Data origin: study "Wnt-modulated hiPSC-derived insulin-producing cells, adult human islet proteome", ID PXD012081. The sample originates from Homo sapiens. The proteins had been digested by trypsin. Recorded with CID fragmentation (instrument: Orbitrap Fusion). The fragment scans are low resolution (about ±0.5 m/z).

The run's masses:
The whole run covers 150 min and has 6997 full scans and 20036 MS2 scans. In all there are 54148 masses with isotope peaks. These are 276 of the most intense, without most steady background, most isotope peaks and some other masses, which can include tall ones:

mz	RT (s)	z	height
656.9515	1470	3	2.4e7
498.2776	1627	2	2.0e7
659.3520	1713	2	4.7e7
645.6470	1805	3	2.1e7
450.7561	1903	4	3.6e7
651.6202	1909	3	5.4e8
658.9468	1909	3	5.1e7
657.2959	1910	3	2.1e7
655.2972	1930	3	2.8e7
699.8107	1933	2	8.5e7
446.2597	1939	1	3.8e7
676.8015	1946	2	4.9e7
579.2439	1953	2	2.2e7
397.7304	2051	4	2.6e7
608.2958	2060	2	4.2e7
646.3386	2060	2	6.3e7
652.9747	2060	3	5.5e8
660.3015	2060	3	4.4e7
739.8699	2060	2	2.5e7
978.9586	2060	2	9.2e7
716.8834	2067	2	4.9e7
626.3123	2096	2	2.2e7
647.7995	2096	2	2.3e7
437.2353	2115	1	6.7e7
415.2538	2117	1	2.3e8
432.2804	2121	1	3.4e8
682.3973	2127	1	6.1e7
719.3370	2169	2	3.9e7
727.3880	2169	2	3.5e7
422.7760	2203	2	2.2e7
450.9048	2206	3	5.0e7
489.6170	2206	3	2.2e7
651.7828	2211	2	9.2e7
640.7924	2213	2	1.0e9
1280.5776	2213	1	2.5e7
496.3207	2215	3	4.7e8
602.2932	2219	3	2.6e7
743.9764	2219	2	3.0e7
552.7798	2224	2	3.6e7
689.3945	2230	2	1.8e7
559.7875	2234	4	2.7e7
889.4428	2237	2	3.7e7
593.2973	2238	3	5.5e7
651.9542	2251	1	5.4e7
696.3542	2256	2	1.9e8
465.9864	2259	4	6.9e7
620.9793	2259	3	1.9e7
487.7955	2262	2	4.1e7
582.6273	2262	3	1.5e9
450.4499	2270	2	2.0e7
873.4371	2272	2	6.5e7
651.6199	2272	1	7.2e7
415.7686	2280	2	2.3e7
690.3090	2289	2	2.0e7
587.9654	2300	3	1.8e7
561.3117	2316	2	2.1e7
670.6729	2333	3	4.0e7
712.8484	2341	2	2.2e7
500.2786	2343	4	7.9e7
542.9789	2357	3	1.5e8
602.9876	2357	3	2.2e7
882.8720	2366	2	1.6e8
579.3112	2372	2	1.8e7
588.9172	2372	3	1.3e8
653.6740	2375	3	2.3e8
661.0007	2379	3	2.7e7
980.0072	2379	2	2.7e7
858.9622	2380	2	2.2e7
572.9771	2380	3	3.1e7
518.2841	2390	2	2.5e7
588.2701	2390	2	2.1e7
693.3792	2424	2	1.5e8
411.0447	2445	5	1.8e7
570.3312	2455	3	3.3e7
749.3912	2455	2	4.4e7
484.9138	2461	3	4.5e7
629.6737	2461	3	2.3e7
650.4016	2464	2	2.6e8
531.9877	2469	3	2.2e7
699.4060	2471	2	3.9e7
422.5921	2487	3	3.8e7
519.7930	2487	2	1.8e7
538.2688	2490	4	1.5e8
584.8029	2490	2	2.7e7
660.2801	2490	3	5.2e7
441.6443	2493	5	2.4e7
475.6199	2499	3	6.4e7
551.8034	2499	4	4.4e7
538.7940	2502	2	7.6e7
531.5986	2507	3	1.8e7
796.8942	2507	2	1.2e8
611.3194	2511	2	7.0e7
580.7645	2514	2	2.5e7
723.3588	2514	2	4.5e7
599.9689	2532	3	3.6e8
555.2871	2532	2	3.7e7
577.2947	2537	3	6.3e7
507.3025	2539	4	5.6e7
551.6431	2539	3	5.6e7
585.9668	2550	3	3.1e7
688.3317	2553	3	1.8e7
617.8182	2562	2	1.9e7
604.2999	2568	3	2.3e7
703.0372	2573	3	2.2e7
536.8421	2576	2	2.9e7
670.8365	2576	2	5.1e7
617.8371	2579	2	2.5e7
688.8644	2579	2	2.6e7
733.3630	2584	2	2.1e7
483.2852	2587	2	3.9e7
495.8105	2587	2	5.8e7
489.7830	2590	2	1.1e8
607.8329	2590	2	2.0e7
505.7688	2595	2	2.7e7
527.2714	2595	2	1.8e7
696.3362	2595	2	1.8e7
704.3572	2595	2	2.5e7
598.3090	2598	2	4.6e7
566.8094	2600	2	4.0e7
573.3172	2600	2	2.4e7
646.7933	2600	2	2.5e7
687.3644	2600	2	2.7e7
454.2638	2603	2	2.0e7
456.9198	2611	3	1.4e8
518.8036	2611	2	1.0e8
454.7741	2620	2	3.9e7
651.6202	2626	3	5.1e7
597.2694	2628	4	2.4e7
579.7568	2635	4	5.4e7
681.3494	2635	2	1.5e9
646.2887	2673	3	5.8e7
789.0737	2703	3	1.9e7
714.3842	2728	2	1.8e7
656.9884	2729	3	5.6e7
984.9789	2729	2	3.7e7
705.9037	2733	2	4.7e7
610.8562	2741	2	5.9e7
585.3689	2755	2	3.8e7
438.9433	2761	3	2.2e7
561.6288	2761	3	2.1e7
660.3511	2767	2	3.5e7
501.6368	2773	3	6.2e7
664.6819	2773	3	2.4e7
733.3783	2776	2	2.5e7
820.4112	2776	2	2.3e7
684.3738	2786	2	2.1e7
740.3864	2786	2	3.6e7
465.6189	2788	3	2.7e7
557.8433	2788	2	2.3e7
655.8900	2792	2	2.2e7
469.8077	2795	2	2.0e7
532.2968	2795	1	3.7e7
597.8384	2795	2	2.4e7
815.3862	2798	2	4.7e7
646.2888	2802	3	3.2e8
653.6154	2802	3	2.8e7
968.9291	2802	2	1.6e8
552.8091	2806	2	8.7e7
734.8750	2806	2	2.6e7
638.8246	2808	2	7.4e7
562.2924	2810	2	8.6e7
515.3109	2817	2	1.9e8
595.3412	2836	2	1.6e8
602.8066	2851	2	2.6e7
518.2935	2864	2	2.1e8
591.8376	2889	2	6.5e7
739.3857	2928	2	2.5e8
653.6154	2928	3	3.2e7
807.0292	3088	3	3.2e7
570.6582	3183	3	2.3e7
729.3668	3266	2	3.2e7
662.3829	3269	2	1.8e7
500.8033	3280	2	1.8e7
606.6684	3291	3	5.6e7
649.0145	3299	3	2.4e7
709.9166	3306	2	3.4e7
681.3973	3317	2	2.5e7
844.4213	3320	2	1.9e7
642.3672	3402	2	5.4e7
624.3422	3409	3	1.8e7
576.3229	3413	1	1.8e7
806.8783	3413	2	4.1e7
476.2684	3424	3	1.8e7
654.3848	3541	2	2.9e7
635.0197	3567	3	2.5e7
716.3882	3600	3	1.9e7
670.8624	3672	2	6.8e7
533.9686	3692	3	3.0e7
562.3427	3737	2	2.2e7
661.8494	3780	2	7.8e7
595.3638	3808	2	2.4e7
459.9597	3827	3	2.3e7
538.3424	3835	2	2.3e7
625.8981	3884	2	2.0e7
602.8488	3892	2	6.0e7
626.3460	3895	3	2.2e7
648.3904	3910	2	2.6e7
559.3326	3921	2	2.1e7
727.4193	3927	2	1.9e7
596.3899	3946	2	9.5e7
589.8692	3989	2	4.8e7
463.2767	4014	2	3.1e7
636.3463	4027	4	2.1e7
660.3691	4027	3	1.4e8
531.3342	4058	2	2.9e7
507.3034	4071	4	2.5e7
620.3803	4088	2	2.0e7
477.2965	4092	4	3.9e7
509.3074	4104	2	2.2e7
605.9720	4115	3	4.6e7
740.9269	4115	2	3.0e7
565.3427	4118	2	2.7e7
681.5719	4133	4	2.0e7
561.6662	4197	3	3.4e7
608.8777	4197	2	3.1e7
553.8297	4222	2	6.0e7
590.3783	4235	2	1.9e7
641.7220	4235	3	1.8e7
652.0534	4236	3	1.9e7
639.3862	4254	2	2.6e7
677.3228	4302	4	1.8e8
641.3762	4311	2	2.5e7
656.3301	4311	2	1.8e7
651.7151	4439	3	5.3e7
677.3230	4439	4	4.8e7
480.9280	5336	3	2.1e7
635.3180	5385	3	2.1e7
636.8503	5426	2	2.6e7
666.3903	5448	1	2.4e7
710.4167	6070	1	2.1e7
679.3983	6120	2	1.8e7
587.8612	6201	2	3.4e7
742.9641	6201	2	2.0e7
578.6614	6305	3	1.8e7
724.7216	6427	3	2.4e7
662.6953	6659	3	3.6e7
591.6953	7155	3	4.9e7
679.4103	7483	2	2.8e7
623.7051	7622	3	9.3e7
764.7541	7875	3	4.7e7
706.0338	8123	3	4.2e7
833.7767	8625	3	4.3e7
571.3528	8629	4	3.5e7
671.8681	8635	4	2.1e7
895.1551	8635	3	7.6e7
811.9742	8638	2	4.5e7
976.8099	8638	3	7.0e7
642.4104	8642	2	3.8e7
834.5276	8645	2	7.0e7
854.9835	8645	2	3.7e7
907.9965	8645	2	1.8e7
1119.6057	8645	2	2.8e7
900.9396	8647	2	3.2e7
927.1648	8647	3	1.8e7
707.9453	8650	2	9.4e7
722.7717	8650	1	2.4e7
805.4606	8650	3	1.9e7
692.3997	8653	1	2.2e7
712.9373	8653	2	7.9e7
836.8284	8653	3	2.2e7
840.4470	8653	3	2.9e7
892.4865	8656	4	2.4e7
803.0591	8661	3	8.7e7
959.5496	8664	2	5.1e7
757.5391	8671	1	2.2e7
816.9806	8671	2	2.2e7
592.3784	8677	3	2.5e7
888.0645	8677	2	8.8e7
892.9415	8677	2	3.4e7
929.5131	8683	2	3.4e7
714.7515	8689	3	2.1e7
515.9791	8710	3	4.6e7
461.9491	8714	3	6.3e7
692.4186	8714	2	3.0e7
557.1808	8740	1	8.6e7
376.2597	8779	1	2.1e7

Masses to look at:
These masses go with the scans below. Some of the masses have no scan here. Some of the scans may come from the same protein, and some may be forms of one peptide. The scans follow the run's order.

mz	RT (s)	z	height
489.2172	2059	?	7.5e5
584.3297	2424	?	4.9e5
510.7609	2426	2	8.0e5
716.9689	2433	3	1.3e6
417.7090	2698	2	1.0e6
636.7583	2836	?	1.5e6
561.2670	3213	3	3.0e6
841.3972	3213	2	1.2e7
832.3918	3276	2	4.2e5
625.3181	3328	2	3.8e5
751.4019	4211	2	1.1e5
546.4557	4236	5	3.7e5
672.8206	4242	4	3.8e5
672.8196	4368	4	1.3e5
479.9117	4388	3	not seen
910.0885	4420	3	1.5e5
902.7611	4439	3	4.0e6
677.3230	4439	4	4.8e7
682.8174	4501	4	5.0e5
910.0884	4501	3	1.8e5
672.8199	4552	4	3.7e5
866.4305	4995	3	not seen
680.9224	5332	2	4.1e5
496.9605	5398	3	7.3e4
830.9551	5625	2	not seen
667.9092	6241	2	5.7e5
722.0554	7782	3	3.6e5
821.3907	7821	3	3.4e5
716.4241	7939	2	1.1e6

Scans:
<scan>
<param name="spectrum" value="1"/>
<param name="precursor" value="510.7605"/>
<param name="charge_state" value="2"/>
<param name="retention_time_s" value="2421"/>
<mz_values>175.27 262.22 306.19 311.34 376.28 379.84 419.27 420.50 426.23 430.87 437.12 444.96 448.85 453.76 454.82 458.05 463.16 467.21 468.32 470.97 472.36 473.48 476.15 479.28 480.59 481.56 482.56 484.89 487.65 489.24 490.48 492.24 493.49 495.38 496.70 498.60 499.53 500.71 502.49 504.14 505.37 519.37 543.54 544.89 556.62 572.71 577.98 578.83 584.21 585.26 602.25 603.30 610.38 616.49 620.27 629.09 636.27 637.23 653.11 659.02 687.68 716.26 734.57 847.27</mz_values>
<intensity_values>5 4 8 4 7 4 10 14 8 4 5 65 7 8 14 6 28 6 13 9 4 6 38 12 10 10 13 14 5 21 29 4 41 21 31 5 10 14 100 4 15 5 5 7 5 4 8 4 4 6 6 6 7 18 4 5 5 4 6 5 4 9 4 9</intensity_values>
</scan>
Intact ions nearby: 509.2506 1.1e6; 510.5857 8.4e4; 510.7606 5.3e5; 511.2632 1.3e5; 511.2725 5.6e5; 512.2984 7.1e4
Marked peaks: none
First choice: not identified

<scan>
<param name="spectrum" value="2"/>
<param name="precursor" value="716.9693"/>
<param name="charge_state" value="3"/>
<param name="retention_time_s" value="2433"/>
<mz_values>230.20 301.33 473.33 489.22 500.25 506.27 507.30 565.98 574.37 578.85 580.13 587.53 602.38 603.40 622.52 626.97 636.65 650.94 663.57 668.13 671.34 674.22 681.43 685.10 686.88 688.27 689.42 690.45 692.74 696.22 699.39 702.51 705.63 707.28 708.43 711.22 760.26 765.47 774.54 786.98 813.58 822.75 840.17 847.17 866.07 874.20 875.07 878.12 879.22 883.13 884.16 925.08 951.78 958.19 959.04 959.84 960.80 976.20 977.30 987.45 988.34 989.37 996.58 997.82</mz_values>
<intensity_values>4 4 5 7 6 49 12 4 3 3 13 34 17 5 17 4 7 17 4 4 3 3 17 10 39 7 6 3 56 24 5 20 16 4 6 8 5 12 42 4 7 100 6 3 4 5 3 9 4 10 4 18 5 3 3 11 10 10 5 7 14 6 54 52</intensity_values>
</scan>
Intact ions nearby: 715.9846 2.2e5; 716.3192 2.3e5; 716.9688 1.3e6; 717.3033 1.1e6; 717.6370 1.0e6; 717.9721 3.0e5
Marked peaks: none
First choice: no peptide assigned

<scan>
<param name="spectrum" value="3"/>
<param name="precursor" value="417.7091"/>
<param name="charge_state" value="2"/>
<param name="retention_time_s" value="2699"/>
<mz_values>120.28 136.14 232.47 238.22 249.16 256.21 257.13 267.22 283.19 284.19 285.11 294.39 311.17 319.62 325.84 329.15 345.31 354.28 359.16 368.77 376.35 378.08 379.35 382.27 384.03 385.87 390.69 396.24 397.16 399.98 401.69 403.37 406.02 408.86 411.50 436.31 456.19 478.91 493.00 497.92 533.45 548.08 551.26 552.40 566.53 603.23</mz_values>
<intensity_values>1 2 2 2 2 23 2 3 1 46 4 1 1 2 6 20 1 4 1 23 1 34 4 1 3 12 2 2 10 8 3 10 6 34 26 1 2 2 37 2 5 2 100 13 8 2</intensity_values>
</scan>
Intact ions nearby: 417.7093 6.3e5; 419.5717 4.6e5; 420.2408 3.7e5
Marked peaks: none
First choice: no peptide assigned

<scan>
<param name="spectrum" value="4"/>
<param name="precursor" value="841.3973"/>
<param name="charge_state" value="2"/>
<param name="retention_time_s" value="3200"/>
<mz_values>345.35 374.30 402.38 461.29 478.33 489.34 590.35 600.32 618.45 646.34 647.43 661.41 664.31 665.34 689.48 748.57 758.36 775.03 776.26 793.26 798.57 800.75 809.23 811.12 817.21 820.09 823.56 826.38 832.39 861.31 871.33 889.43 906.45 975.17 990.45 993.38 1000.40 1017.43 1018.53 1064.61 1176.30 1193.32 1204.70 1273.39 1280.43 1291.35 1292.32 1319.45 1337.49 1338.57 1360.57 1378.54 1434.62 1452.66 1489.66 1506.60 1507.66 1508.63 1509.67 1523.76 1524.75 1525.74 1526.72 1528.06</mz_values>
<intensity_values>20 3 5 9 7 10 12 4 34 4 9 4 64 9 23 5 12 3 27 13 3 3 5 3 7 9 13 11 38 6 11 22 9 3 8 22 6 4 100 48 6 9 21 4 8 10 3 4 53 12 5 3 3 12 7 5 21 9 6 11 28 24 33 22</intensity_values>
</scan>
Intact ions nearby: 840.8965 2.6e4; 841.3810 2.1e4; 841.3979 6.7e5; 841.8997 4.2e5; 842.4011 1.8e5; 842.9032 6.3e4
Marked peaks: 345.35 is b1; 402.38 is b2; 461.29 is a3; 478.33 is y4; 489.34 is b3; 590.35 is a4; 600.32 is b4-H2O; 618.45 is b4; 646.34 is y5-H2O; 661.41 is a5; 664.31 is y5; 665.34 is y5 M+1; 689.48 is b5; 758.36 is b6-H2O; 776.26 is b6 or y6-NH3; 793.26 is y6; 832.39 is parent-H2O^2; 871.33 is b7-H2O; 889.43 is b7; 906.45 is y7; 990.45 is a8; 993.38 is y8; 1000.40 is b8-H2O; 1018.53 is b8; 1064.61 is y9; 1193.32 is y10; 1204.70 is b9; 1280.43 is y11; 1291.35 is b10; 1292.32 is b10 M+1; 1319.45 is y12-H2O; 1337.49 is y12; 1338.57 is y12 M+1; 1360.57 is b11-H2O; 1378.54 is b11; 1489.66 is b12-H2O; 1507.66 is b12; 1508.63 is b12 M+1
First choice: (tmt)-DGSEASLEWSSER, 0.99
Source protein: Laminin subunit gamma-1 (LAMC1, P11047)

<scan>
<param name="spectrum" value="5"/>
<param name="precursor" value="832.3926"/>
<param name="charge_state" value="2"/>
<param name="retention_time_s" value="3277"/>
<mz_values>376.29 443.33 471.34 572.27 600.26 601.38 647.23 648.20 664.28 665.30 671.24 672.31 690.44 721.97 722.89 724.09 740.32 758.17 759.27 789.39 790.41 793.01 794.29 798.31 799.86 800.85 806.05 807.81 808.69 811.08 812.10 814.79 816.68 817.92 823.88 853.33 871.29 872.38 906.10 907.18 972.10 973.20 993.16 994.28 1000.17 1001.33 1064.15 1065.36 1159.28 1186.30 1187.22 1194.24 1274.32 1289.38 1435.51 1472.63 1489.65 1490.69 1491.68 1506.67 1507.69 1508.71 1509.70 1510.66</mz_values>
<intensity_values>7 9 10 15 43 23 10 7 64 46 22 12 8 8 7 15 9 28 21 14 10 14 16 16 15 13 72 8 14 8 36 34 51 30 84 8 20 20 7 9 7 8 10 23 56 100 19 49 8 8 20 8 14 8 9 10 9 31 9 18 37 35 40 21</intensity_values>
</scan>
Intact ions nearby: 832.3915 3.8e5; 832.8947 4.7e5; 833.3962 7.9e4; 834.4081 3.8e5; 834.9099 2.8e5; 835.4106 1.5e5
Compared with scan 4, this peptide measures about 18.01 Da lighter. Recurring here: scan 4's y5, y6, y7 and y8. Moved by the same mass: scan 4's b3 to 471.34, b4 to 600.26, b5 to 671.24, b7 to 871.29, b8 to 1000.17.
Marked peaks: 443.33 is a3; 471.34 is b3; 572.27 is a4; 600.26 is b4; 647.23 is y5-NH3; 664.28 is y5; 671.24 is b5; 672.31 is b5 M+1; 740.32 is b6-H2O; 758.17 is b6; 793.01 is y6; 853.33 is b7-H2O; 871.29 is b7; 906.10 is y7; 993.16 is y8; 1000.17 is b8; 1186.30 is b9; 1489.65 is b12
First choice: (tmt)-D(-h2o)GSEASLEWSSER, 0.70 / (tmt)-DGS(-h2o)EASLEWSSER, 0.10 / (tmt)-DGSE(-h2o)ASLEWSSER, 0.05
Source protein: Laminin subunit gamma-1 (LAMC1, P11047)

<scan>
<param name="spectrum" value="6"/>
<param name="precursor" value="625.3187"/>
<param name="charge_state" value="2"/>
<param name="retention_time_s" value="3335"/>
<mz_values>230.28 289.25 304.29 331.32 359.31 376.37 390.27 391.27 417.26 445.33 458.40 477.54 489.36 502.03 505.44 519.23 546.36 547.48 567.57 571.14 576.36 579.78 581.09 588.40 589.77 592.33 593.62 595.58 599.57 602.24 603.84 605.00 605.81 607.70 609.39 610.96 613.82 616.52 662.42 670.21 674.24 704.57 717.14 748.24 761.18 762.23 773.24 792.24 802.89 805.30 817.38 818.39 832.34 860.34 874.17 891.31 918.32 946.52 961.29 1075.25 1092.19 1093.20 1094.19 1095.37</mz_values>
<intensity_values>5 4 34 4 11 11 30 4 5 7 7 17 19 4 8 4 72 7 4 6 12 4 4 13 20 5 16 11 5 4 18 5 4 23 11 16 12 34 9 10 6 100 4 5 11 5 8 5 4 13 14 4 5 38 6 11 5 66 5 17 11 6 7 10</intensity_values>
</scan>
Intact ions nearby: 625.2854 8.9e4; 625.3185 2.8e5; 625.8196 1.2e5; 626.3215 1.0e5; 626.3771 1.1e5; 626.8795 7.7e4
Marked peaks: 304.29 is y2; 359.31 is b1; 458.40 is b2; 546.36 is y4; 547.48 is y4 M+1; 616.52 is parent-H2O^2; 704.57 is b4; 817.38 is b5; 818.39 is b5 M+1; 891.31 is y7; 946.52 is b6
First choice: (tmt)-EVMDLEER, 0.90
Source protein: Mitogen-activated protein kinase 8 (MAPK8, P45983)

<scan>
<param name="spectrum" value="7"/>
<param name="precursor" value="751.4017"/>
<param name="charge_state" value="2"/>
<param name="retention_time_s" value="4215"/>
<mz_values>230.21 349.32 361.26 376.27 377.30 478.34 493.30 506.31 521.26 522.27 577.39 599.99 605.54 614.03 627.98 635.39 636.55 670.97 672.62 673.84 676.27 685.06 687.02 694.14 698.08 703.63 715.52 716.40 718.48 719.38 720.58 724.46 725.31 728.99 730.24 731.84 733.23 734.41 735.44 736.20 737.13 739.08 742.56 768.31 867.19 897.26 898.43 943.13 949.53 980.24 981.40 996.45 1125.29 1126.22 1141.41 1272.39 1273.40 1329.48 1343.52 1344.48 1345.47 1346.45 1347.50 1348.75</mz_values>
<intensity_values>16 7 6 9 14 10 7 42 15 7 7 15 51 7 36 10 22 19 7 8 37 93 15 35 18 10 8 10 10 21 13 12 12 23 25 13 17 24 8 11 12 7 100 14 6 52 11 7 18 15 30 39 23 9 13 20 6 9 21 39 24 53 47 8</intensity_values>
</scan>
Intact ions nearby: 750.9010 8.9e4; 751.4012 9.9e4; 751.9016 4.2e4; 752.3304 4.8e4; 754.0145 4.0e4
Marked peaks: 349.32 is a1; 377.30 is b1; 478.34 is a2; 506.31 is b2; 577.39 is a3; 605.54 is y3 or b3; 627.98 is b6^2; 685.06 is b7^2; 716.40 is y4-H2O; 734.41 is y4; 735.44 is y4 M+1; 742.56 is parent-H2O^2; 768.31 is b4; 897.26 is y5; 898.43 is y5 M+1; 996.45 is y6
First choice: (tmt)-FEVYEK(tmt)ND, 0.99
Source protein: Dihydrofolate reductase (DHFR, P00374)

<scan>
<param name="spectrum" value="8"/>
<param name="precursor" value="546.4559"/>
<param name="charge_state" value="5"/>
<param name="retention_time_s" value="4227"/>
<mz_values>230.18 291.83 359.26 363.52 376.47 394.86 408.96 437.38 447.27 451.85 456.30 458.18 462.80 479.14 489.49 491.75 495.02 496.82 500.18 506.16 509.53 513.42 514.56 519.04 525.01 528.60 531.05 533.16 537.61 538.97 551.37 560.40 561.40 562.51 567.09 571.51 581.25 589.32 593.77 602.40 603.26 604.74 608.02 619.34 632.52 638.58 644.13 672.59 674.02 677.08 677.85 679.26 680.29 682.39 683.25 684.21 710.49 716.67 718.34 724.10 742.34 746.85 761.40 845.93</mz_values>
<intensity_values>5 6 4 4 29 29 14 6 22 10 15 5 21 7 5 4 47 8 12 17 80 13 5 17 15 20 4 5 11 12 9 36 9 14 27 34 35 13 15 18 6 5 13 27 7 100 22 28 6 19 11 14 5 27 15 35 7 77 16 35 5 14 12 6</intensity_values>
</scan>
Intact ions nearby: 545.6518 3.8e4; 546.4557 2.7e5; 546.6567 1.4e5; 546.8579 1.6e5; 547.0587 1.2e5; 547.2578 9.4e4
Marked peaks: 408.96 is b4^2; 437.38 is b5^2; 447.27 is y2; 451.85 is y6^2; 495.02 is b6^2; 509.53 is y7^2; 519.04 is b2; 551.37 is b7^2; 560.40 is y3; 561.40 is y3 M+1; 567.09 is y8^2; 581.25 is y13^3; 602.40 is y9^2; 608.02 is b8^2; 638.58 is y15^3; 679.26 is b3; 680.29 is b3 M+1; 682.39 is y10^2; 684.21 is y16^3
First choice: (tmt)-EC(cam)C(cam)HGDLLEC(cam)ADDRADLAK(tmt) with a sodium ion in place of a proton (+21.982 Da) (unlocalised), 0.90
Source protein: Albumin (ALB, P02769, Bos taurus), a common contaminant

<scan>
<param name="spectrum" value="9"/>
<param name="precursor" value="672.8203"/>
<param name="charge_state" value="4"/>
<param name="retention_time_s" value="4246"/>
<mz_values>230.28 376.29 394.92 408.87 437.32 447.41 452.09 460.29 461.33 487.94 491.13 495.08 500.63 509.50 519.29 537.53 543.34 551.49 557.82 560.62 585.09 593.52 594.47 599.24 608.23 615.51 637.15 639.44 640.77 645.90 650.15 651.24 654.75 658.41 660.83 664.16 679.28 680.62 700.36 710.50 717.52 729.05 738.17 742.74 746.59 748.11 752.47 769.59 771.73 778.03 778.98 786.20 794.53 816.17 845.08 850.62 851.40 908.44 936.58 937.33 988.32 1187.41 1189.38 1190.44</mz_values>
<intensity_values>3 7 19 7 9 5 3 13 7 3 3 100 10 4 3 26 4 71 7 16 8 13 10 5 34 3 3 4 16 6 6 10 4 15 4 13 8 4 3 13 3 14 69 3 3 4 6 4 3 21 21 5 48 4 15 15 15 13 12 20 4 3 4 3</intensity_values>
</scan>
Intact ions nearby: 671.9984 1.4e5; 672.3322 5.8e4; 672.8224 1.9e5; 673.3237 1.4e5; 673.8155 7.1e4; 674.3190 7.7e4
Marked peaks: 376.29 is y1; 408.87 is b4^2; 437.32 is b5^2; 447.41 is y2; 495.08 is b6^2; 500.63 is y7^2; 519.29 is b2; 543.34 is y3-NH3; 551.49 is b7^2; 557.82 is y8^2; 560.62 is y3; 593.52 is y9^2; 608.23 is b8^2; 651.24 is a3; 658.41 is y4-NH3; 679.28 is b3; 710.50 is b16^3; 729.05 is y11-H2O^2; 738.17 is y11^2; 746.59 is y5; 752.47 is b10^2; 778.98 is b11-H2O^2; 794.53 is y12^2; 908.44 is y14^2; 937.33 is y15^2; 988.32 is b6
First choice: (tmt)-EC(cam)C(cam)HGDLLEC(cam)ADD(-h2o)RADLAK(tmt), 0.50 / (tmt)-EC(cam)C(cam)HGDLLEC(cam)ADDRAD(-h2o)LAK(tmt), 0.20 / (tmt)-EC(cam)C(cam)HGDLLEC(cam)AD(-h2o)DRADLAK(tmt), 0.20
Source protein: Albumin (ALB, P02769, Bos taurus), a common contaminant

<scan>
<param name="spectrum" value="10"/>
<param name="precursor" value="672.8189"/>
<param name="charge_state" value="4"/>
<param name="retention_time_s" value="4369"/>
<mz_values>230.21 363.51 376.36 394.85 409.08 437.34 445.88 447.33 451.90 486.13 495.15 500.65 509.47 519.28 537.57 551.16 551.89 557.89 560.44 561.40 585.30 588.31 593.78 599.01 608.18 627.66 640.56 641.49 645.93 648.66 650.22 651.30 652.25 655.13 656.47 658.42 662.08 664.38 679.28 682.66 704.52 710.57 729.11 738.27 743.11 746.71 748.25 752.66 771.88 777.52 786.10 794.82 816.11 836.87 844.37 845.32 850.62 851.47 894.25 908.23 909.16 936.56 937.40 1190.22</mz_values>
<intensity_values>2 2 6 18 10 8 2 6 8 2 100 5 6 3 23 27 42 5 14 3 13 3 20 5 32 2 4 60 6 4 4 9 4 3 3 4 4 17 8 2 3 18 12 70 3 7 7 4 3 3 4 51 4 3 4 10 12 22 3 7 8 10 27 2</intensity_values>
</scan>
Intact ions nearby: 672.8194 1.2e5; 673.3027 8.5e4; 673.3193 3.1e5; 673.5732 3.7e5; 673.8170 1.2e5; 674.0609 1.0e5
Relative to scan 8, this peptide measures about 40.00 Da lighter. The peaks in common include scan 8's b4^2, b5^2, b6^2, b7^2, b8^2, y2, y3 and y6^2.
Marked peaks: 376.36 is y1; 409.08 is b4^2; 437.34 is b5^2; 447.33 is y2; 451.90 is y6^2; 495.15 is b6^2; 519.28 is b2; 551.16 is b7^2; 560.44 is y3; 561.40 is y3 M+1; 593.78 is y9^2; 608.18 is b8^2; 651.30 is a3; 658.42 is y4-NH3; 664.38 is y10-H2O^2; 679.28 is b3; 710.57 is b16^3; 729.11 is y11-H2O^2; 738.27 is y11^2; 794.82 is y12^2; 845.32 is b12^2 or a5; 937.40 is y15^2
First choice: (tmt)-EC(cam)C(cam)HGDLLEC(cam)ADD(-h2o)RADLAK(tmt), 0.65 / (tmt)-EC(cam)C(cam)HGDLLEC(cam)AD(-h2o)DRADLAK(tmt), 0.20
Source protein: Albumin (ALB, P02769, Bos taurus), a common contaminant

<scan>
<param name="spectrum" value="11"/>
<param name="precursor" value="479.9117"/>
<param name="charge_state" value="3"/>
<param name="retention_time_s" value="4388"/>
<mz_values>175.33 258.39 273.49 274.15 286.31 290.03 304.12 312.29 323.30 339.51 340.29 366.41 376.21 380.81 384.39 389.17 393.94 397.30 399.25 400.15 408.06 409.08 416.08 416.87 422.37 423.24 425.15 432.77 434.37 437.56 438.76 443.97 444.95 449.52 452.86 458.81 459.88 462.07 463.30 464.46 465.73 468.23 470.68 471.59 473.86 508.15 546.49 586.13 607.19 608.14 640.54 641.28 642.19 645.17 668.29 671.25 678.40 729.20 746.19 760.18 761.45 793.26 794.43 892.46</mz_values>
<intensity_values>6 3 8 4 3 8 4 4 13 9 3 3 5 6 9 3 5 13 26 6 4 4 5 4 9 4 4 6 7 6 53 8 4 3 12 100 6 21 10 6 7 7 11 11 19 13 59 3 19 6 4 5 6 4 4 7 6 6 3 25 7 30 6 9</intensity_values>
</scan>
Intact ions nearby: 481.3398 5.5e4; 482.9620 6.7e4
Marked peaks: 273.49 is y4^2; 323.30 is y5^2; 380.81 is y6^2; 397.30 is b5^2; 399.25 is y3; 400.15 is y3 M+1; 465.73 is y8^2; 473.86 is parent-H2O^3; 508.15 is b2; 546.49 is y4; 607.19 is b3; 608.14 is b3 M+1; 645.17 is y5; 678.40 is b4; 760.18 is y6; 793.26 is b5; 794.43 is b5 M+1; 892.46 is b6
First choice: (tmt)-M(ox)MVADVFSHR, 0.55 / (tmt)-MM(ox)VADVFSHR, 0.45
Source protein: Ubiquitin carboxyl-terminal hydrolase 11 (USP11, P51784)

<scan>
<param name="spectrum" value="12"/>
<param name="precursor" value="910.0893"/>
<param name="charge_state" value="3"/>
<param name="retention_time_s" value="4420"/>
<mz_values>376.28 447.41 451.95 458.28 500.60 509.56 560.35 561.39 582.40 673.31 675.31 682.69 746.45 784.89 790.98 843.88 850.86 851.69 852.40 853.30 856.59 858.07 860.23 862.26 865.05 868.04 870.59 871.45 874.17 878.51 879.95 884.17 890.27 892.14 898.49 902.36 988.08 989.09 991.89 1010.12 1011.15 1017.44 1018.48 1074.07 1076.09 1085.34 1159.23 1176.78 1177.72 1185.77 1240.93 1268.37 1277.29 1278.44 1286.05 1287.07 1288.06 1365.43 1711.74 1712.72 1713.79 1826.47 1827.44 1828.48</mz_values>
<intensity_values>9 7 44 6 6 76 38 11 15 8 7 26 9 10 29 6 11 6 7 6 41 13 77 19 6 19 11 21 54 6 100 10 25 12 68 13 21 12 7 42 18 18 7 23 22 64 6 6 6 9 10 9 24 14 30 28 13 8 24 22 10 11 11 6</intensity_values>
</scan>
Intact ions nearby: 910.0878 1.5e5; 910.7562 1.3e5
Same neutral mass as scan 8, at another charge, but 3 min later. A modification may sit on another residue here, which would move the fragments between the two sites. The peaks in common include scan 8's y2, y3, y6^2, y7^2 and y10^2.
Marked peaks: 376.28 is y1; 447.41 is y2; 451.95 is y6^2; 509.56 is y7^2; 560.35 is y3; 561.39 is y3 M+1; 673.31 is y10-H2O^2; 675.31 is y4; 682.69 is y10^2; 746.45 is y5; 790.98 is y18^3; 850.86 is y13-H2O^2; 856.59 is b12^2; 860.23 is y13^2; 902.36 is y6; 991.89 is b14^2; 1010.12 is b6; 1011.15 is b6 M+1; 1017.44 is y7; 1076.09 is b16-H2O^2; 1085.34 is b16^2; 1185.77 is y18^2; 1365.43 is b9; 1711.74 is b12; 1712.72 is b12 M+1; 1826.47 is b13; 1827.44 is b13 M+1
First choice: (tmt)-EC(cam)C(cam)HGDLLEC(cam)ADDRADLAK(tmt), carrying a sodium ion in place of a proton (+21.982 Da) at an undetermined site, 0.90
Source protein: Albumin (ALB, P02769, Bos taurus), a common contaminant

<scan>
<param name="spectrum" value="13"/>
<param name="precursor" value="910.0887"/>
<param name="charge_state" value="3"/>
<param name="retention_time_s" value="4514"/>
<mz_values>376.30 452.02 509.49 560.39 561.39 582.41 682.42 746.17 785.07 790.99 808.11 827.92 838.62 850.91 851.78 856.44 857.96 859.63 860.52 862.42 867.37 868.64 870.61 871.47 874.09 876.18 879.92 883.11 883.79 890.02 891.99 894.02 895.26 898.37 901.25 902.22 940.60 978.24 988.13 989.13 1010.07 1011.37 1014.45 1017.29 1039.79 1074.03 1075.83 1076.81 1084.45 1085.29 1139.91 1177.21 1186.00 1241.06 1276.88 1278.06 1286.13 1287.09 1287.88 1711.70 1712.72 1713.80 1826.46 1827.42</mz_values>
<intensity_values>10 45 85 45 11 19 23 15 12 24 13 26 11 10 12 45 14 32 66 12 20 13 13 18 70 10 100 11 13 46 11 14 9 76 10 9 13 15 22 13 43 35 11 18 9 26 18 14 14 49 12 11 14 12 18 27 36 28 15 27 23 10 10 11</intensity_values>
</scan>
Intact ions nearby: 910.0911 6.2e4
The same neutral mass as scan 8, in a different charge state, but 5 min later. A modification may sit on another residue here, which would move the fragments between the two sites. The peaks in common include scan 8's y3, y6^2, y7^2 and y10^2.
Marked peaks: 376.30 is y1; 452.02 is y6^2; 509.49 is y7^2; 560.39 is y3; 561.39 is y3 M+1; 682.42 is y10^2; 785.07 is b18^3; 850.91 is y13-H2O^2; 856.44 is b12^2; 859.63 is y13^2; 867.37 is a5; 1010.07 is b6; 1014.45 is y16^2; 1085.29 is b16^2; 1177.21 is b18^2; 1711.70 is b12; 1712.72 is b12 M+1
First choice: (tmt)-EC(cam)C(cam)HGDLLEC(cam)ADDRADLAK(tmt) plus a sodium ion in place of a proton (+21.982 Da), site not determined, 0.90
Source protein: Albumin (ALB, P02769, Bos taurus), a common contaminant

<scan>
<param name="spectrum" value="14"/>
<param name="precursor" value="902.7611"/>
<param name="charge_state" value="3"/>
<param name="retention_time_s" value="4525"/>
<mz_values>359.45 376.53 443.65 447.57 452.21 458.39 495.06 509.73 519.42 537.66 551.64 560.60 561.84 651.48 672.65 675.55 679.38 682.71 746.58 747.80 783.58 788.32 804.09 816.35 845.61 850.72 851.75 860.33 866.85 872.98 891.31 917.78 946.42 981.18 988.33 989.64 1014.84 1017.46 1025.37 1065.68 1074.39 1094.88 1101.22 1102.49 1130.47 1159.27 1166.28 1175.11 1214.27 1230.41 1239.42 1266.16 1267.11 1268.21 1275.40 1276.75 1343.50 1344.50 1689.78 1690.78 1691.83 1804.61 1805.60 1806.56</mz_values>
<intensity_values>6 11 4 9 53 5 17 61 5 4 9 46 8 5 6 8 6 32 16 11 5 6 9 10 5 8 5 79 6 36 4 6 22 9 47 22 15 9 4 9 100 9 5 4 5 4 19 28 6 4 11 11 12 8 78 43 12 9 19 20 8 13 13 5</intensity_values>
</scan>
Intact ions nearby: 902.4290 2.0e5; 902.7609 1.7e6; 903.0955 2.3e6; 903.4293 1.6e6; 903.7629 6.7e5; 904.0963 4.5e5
Relative to scan 8, this peptide measures about 21.98 Da lighter. The peaks in common include that scan's b3, b6^2, b7^2, y2, y3, y6^2, y7^2 and y10^2.
Marked peaks: 376.53 is y1; 447.57 is y2; 452.21 is y6^2; 495.06 is b6^2; 509.73 is y7^2; 519.42 is b2; 551.64 is b7^2; 560.60 is y3; 675.55 is y4; 679.38 is b3; 682.71 is y10^2; 746.58 is y5 or y11^2; 783.58 is y18^3; 816.35 is b4; 845.61 is b12^2; 860.33 is y13^2; 917.78 is y14^2; 946.42 is y15^2; 981.18 is b14^2; 988.33 is b6; 1014.84 is y16^2; 1017.46 is y7; 1074.39 is b16^2; 1094.88 is y17^2; 1101.22 is b7; 1130.47 is b17^2; 1166.28 is b18^2; 1214.27 is b8; 1343.50 is b9; 1344.50 is b9 M+1; 1689.78 is b12; 1690.78 is b12 M+1; 1804.61 is b13; 1805.60 is b13 M+1
First choice: (tmt)-EC(cam)C(cam)HGDLLEC(cam)ADDRADLAK(tmt), 0.99
Source protein: Albumin (ALB, P02769, Bos taurus), a common contaminant

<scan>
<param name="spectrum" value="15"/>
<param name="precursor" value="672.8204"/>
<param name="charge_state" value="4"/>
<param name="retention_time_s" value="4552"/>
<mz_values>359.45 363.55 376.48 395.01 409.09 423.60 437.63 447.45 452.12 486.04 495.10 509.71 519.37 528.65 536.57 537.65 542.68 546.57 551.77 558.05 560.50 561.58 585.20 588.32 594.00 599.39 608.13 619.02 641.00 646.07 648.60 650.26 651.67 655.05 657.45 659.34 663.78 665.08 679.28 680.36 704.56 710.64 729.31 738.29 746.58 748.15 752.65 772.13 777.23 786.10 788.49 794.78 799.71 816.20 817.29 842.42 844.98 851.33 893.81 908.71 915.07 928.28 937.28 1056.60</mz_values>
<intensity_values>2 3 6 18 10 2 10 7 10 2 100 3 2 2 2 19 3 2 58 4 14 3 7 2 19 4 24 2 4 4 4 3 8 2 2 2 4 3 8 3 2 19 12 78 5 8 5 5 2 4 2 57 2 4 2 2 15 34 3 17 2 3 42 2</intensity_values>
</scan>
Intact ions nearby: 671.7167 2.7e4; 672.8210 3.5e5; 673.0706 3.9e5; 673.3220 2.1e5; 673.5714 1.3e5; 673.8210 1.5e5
Marked peaks: 376.48 is y1; 409.09 is b4^2; 437.63 is b5^2; 447.45 is y2; 452.12 is y6^2; 495.10 is b6^2; 519.37 is b2; 558.05 is y8^2; 560.50 is y3; 561.58 is y3 M+1; 608.13 is b8^2; 679.28 is b3; 680.36 is b3 M+1; 710.64 is b16^3; 738.29 is y11^2; 746.58 is y5; 748.15 is b17^3; 752.65 is b10^2; 794.78 is y12^2; 851.33 is y13^2; 908.71 is y14^2; 937.28 is y15^2
First choice: (tmt)-EC(cam)C(cam)HGDLLEC(cam)ADD(-h2o)RADLAK(tmt), 0.45 / (tmt)-EC(cam)C(cam)HGDLLEC(cam)AD(-h2o)DRADLAK(tmt), 0.35
Source protein: Albumin (ALB, P02769, Bos taurus), a common contaminant, if the peptide is right

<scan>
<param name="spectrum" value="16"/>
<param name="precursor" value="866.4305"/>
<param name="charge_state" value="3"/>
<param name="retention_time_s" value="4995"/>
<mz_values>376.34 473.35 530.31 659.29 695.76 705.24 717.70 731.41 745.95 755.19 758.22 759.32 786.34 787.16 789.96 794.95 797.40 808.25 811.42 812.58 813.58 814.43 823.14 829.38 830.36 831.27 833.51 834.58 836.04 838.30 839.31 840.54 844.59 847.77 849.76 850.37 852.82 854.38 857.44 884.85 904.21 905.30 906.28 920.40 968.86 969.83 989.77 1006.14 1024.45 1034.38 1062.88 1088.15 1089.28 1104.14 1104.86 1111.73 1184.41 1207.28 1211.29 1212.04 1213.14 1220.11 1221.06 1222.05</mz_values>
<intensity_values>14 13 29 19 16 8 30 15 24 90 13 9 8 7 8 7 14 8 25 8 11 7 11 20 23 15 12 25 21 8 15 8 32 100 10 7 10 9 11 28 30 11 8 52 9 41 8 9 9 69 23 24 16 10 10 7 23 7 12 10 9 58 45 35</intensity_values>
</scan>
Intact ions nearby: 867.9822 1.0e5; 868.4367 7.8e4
Marked peaks: 376.34 is y1; 473.35 is y2; 530.31 is y3; 659.29 is y4; 695.76 is b8^2; 731.41 is b9^2; 758.22 is y5; 811.42 is b10^2 or y6-H2O; 829.38 is y6; 838.30 is y11-H2O^2; 847.77 is y11^2; 884.85 is b11^2; 904.21 is b6; 905.30 is b6 M+1; 920.40 is b12^2; 969.83 is b13^2; 1024.45 is y15^2; 1034.38 is b14^2; 1062.88 is b15^2; 1104.86 is y16^2; 1111.73 is b16^2
First choice: (tmt)-C(cam)C(cam)AAD(-h2o)DK(tmt)EAC(cam)FAVEGPK(tmt), 0.60 / (tmt)-C(cam)C(cam)AADD(-h2o)K(tmt)EAC(cam)FAVEGPK(tmt), 0.25
Source protein: Albumin (ALB, P02769, Bos taurus), a common contaminant

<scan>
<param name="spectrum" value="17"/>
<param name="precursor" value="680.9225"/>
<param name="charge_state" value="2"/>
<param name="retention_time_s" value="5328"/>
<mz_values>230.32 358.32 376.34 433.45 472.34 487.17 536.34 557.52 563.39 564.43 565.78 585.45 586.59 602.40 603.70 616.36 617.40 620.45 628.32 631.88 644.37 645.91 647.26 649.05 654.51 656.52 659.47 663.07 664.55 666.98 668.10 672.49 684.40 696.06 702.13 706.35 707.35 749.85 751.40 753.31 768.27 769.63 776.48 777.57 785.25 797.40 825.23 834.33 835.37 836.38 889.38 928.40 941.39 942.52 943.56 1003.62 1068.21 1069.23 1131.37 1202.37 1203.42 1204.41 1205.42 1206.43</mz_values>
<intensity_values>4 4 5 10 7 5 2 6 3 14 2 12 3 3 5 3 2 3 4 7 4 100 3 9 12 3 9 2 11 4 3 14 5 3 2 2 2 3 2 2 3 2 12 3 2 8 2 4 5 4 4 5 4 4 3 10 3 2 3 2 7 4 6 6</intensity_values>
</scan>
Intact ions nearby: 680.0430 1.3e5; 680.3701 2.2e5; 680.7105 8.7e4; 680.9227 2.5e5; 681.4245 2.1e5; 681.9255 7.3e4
Marked peaks: 376.34 is y1; 433.45 is y2; 472.34 is b2; 557.52 is a3; 564.43 is y3; 585.45 is b3; 586.59 is b3 M+1; 659.47 is y4-H2O; 684.40 is b4; 776.48 is y5; 777.57 is y5 M+1; 797.40 is b5; 1003.62 is y7
First choice: (tmt)-QNLVIMGK(tmt), 0.99
Source protein: Dihydrofolate reductase (DHFR, P00374)

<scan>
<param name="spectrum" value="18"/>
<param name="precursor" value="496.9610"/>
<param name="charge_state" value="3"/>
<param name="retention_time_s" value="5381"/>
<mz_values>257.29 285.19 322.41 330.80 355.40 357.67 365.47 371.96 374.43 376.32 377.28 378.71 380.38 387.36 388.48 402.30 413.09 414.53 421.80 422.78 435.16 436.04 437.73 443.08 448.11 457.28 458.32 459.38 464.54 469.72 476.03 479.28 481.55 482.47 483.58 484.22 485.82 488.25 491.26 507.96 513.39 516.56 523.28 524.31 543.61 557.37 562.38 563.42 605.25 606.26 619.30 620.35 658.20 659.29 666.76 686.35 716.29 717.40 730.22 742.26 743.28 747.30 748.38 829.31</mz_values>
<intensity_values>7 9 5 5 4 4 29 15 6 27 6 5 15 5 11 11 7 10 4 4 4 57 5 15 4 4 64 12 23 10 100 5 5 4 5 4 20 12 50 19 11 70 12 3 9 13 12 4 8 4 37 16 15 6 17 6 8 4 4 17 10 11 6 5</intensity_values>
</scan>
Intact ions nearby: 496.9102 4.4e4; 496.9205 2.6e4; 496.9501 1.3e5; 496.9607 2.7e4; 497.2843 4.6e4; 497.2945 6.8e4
Marked peaks: none
First choice: unidentified

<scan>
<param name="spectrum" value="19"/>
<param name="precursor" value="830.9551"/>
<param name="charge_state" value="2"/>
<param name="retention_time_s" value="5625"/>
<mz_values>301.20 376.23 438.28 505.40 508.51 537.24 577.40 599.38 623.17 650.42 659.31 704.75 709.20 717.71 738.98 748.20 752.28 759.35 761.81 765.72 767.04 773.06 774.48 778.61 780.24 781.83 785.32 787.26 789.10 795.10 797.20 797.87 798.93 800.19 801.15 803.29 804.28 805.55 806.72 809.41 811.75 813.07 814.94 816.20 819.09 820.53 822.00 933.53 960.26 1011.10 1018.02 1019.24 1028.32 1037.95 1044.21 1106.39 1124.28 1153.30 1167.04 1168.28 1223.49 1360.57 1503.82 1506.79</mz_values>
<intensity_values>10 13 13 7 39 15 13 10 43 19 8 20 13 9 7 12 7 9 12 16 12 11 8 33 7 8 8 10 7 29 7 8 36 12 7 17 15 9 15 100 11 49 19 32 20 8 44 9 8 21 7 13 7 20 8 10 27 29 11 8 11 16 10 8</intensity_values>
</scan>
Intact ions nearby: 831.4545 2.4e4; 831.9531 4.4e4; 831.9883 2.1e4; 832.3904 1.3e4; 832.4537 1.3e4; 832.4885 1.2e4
Marked peaks: 301.20 is b1; 438.28 is b2; 508.51 is y4; 537.24 is b3; 577.40 is b8^2; 623.17 is y5; 650.42 is b4; 822.00 is parent-H2O^2; 1106.39 is y9-H2O; 1124.28 is y9; 1223.49 is y10; 1360.57 is y11
First choice: (tmt)-AHVLWTTDIYGR, 0.99
Source protein: Leucine-rich repeat-containing protein 14 (LRRC14, Q15048)

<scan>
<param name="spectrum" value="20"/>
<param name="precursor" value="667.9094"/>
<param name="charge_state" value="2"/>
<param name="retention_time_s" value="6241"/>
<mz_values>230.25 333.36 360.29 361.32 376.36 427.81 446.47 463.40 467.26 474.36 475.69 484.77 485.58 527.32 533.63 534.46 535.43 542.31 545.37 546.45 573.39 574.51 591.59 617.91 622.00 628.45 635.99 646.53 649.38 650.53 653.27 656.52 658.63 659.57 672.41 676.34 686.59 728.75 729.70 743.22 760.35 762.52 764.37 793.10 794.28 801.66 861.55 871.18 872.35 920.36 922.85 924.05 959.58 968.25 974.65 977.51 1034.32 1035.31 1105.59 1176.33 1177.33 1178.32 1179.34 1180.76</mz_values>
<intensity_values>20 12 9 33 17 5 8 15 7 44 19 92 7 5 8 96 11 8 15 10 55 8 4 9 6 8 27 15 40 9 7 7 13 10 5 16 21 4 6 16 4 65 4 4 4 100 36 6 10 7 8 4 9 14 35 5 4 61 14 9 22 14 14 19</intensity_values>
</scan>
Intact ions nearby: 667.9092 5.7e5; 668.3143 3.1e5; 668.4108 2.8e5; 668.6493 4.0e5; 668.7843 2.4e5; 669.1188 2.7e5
Marked peaks: 333.36 is a1; 361.32 is b1; 376.36 is y1; 463.40 is y2; 474.36 is b2; 534.46 is y3; 535.43 is y3 M+1; 545.37 is a3; 573.39 is b3; 574.51 is b3 M+1; 649.38 is y4; 650.53 is y4 M+1; 686.59 is b4; 762.52 is y5; 801.66 is b5; 861.55 is y6; 959.58 is b7; 974.65 is y7
First choice: (tmt)-MLVIDASK(tmt), 0.99
Source protein: Mitogen-activated protein kinase 8 (MAPK8, P45983)

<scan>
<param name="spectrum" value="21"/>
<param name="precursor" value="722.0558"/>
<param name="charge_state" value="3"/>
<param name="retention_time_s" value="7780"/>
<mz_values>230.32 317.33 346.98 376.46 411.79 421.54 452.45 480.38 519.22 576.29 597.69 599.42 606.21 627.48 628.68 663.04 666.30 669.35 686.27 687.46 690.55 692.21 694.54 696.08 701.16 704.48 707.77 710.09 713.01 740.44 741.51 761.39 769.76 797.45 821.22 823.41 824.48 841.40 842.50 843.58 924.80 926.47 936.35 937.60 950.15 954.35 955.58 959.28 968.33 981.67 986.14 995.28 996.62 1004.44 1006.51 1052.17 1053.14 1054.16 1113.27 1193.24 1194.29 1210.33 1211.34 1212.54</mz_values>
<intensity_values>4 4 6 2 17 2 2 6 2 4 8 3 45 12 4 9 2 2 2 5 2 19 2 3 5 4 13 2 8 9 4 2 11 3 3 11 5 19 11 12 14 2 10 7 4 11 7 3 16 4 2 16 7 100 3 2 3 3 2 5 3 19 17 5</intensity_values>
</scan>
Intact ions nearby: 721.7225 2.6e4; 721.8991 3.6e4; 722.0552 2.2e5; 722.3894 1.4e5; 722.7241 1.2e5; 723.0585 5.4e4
Marked peaks: 606.21 is y7^2; 692.21 is y3; 713.01 is y9^2; 740.44 is b4; 741.51 is b4 M+1; 769.76 is y10^2; 821.22 is y4; 823.41 is b5-H2O; 824.48 is b5-H2O M+1; 841.40 is b5; 842.50 is b5 M+1; 924.80 is y12^2; 936.35 is b6-H2O; 954.35 is b6; 995.28 is b12^2; 1210.33 is y7; 1211.34 is y7 M+1
First choice: (tmt)-SYFLTIPYEEC(cam)K(tmt)R, 0.99
Source protein: Nicotinamide riboside kinase 1 (NMRK1, Q9NWW6)

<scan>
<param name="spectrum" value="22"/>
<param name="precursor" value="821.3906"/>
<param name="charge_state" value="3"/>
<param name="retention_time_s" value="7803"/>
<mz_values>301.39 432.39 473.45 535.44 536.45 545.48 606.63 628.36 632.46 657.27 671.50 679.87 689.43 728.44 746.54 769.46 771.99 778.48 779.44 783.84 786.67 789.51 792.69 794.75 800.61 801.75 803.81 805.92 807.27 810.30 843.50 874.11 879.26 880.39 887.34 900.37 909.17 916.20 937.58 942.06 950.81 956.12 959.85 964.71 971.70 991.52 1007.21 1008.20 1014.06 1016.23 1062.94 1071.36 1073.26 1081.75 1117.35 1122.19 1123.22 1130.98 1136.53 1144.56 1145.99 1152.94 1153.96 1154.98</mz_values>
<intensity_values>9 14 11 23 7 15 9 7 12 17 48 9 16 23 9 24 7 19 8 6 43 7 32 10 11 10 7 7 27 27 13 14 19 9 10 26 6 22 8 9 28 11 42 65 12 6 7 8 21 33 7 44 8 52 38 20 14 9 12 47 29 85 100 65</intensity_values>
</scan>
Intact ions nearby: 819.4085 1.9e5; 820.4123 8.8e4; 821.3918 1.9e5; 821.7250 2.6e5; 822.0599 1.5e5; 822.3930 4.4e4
Marked peaks: 301.39 is b1; 432.39 is b2; 535.44 is y4; 536.45 is y4 M+1; 545.48 is b3; 628.36 is y10-H2O^2; 632.46 is b4; 671.50 is b5-H2O; 689.43 is b5; 746.54 is y12^2; 778.48 is y6; 779.44 is y6 M+1; 786.67 is b6; 792.69 is b13^2; 810.30 is y13^2; 843.50 is b7; 887.34 is y15^2; 900.37 is b15^2; 916.20 is y16^2; 959.85 is y17^2; 964.71 is b16^2; 971.70 is b8; 1007.21 is y18-H2O^2; 1014.06 is b17^2; 1016.23 is y18^2; 1071.36 is b18^2; 1081.75 is y19^2; 1144.56 is y9
First choice: (tmt)-AMLSGPGQFAENETNEVNFR, carrying a sodium ion in place of a proton (+21.982 Da) at an undetermined site, 0.90
Source protein: Elongin-C (ELOC, Q15369)

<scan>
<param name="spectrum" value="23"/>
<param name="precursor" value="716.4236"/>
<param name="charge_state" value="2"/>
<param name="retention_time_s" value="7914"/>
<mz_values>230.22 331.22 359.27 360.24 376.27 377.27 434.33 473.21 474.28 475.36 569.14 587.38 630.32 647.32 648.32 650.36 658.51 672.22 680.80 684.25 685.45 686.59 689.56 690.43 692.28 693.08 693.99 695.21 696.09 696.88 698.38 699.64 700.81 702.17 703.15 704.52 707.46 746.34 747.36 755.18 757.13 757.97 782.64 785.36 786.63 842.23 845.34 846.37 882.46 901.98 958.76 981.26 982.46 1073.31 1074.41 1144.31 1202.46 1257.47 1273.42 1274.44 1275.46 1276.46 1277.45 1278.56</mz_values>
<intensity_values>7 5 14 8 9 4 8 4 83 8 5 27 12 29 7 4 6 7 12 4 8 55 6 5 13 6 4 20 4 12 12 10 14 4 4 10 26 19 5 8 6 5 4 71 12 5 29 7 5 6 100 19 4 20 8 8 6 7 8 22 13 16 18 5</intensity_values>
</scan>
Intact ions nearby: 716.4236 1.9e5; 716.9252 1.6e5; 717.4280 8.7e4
Marked peaks: 331.22 is a1; 359.27 is b1; 434.33 is y3-NH3; 474.28 is b2; 475.36 is b2 M+1; 569.14 is b3-H2O; 587.38 is b3; 630.32 is y5-NH3; 647.32 is y5; 648.32 is y5 M+1; 658.51 is a4; 686.59 is b4; 707.46 is parent-H2O^2; 746.34 is y6; 747.36 is y6 M+1; 785.36 is b5; 845.34 is y7; 846.37 is y7 M+1; 882.46 is b6; 958.76 is y8; 1257.47 is b9
First choice: (tmt)-EDIVVPVYLR, 0.99
Source protein: Ubiquitin carboxyl-terminal hydrolase 11 (USP11, P51784)

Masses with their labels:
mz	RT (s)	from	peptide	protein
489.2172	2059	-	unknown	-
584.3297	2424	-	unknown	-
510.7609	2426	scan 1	unknown	-
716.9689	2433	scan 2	unknown	-
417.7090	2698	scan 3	unknown	-
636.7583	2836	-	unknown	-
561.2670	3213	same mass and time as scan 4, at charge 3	(tmt)-DGSEASLEWSSER	LAMC1
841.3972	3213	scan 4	(tmt)-DGSEASLEWSSER	LAMC1
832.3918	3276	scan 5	(tmt)-D(-h2o)GSEASLEWSSER (site uncertain)	LAMC1
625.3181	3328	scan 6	(tmt)-EVMDLEER	MAPK8
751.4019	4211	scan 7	(tmt)-FEVYEK(tmt)ND	DHFR
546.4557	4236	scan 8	(tmt)-EC(cam)C(cam)HGDLLEC(cam)ADDRADLAK(tmt) plus a sodium ion in place of a proton (+21.982 Da), site not determined	ALB of Bos taurus, a contaminant
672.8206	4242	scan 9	(tmt)-EC(cam)C(cam)HGDLLEC(cam)ADD(-h2o)RADLAK(tmt) (site uncertain)	ALB of Bos taurus, a contaminant
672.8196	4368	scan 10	(tmt)-EC(cam)C(cam)HGDLLEC(cam)ADD(-h2o)RADLAK(tmt) (site uncertain)	ALB of Bos taurus, a contaminant
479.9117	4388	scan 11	(tmt)-M(ox)MVADVFSHR (site uncertain)	USP11
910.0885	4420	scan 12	(tmt)-EC(cam)C(cam)HGDLLEC(cam)ADDRADLAK(tmt) plus a sodium ion in place of a proton (+21.982 Da), site not determined	ALB of Bos taurus, a contaminant
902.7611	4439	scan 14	(tmt)-EC(cam)C(cam)HGDLLEC(cam)ADDRADLAK(tmt)	ALB of Bos taurus, a contaminant
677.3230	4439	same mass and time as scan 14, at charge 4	(tmt)-EC(cam)C(cam)HGDLLEC(cam)ADDRADLAK(tmt)	ALB of Bos taurus, a contaminant
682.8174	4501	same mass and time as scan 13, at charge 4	(tmt)-EC(cam)C(cam)HGDLLEC(cam)ADDRADLAK(tmt) with a sodium ion in place of a proton (+21.982 Da); the site is not settled	ALB of Bos taurus, a contaminant
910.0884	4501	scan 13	(tmt)-EC(cam)C(cam)HGDLLEC(cam)ADDRADLAK(tmt) with a sodium ion in place of a proton (+21.982 Da) (unlocalised)	ALB of Bos taurus, a contaminant
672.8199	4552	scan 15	(tmt)-EC(cam)C(cam)HGDLLEC(cam)ADD(-h2o)RADLAK(tmt) (only a guess)	ALB of Bos taurus, a contaminant, if the peptide is right
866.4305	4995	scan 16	(tmt)-C(cam)C(cam)AAD(-h2o)DK(tmt)EAC(cam)FAVEGPK(tmt) (site uncertain)	ALB of Bos taurus, a contaminant
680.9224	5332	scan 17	(tmt)-QNLVIMGK(tmt)	DHFR
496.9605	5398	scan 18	unknown	-
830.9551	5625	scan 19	(tmt)-AHVLWTTDIYGR	LRRC14
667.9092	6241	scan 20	(tmt)-MLVIDASK(tmt)	MAPK8
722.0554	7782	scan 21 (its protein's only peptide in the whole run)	(tmt)-SYFLTIPYEEC(cam)K(tmt)R	NMRK1 (rests on one peptide)
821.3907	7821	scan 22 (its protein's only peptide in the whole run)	(tmt)-AMLSGPGQFAENETNEVNFR plus a sodium ion in place of a proton (+21.982 Da), site not determined	ELOC (rests on one peptide)
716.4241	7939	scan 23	(tmt)-EDIVVPVYLR	USP11

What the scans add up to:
- Scans 6 and 20: 2 peptides of Mitogen-activated protein kinase 8 (MAPK8, P45983). These scans cover residues 301-308 and 359-366 of its 427 residues.
- Scans 7 and 17: 2 peptides of Dihydrofolate reductase (DHFR, P00374). These scans cover residues 48-55 and 180-187 of its 187 residues.
- Scans 8, 9, 10, 12, 13, 14 and 16: 2 peptides of Albumin (ALB, P02769, Bos taurus), a common contaminant. These scans cover residues 267-285 and 581-597 of its 607 residues. Scan 15 may belong here too.
- Scans 11 and 23: 2 peptides of Ubiquitin carboxyl-terminal hydrolase 11 (USP11, P51784). These scans cover residues 540-549 and 586-595 of its 963 residues.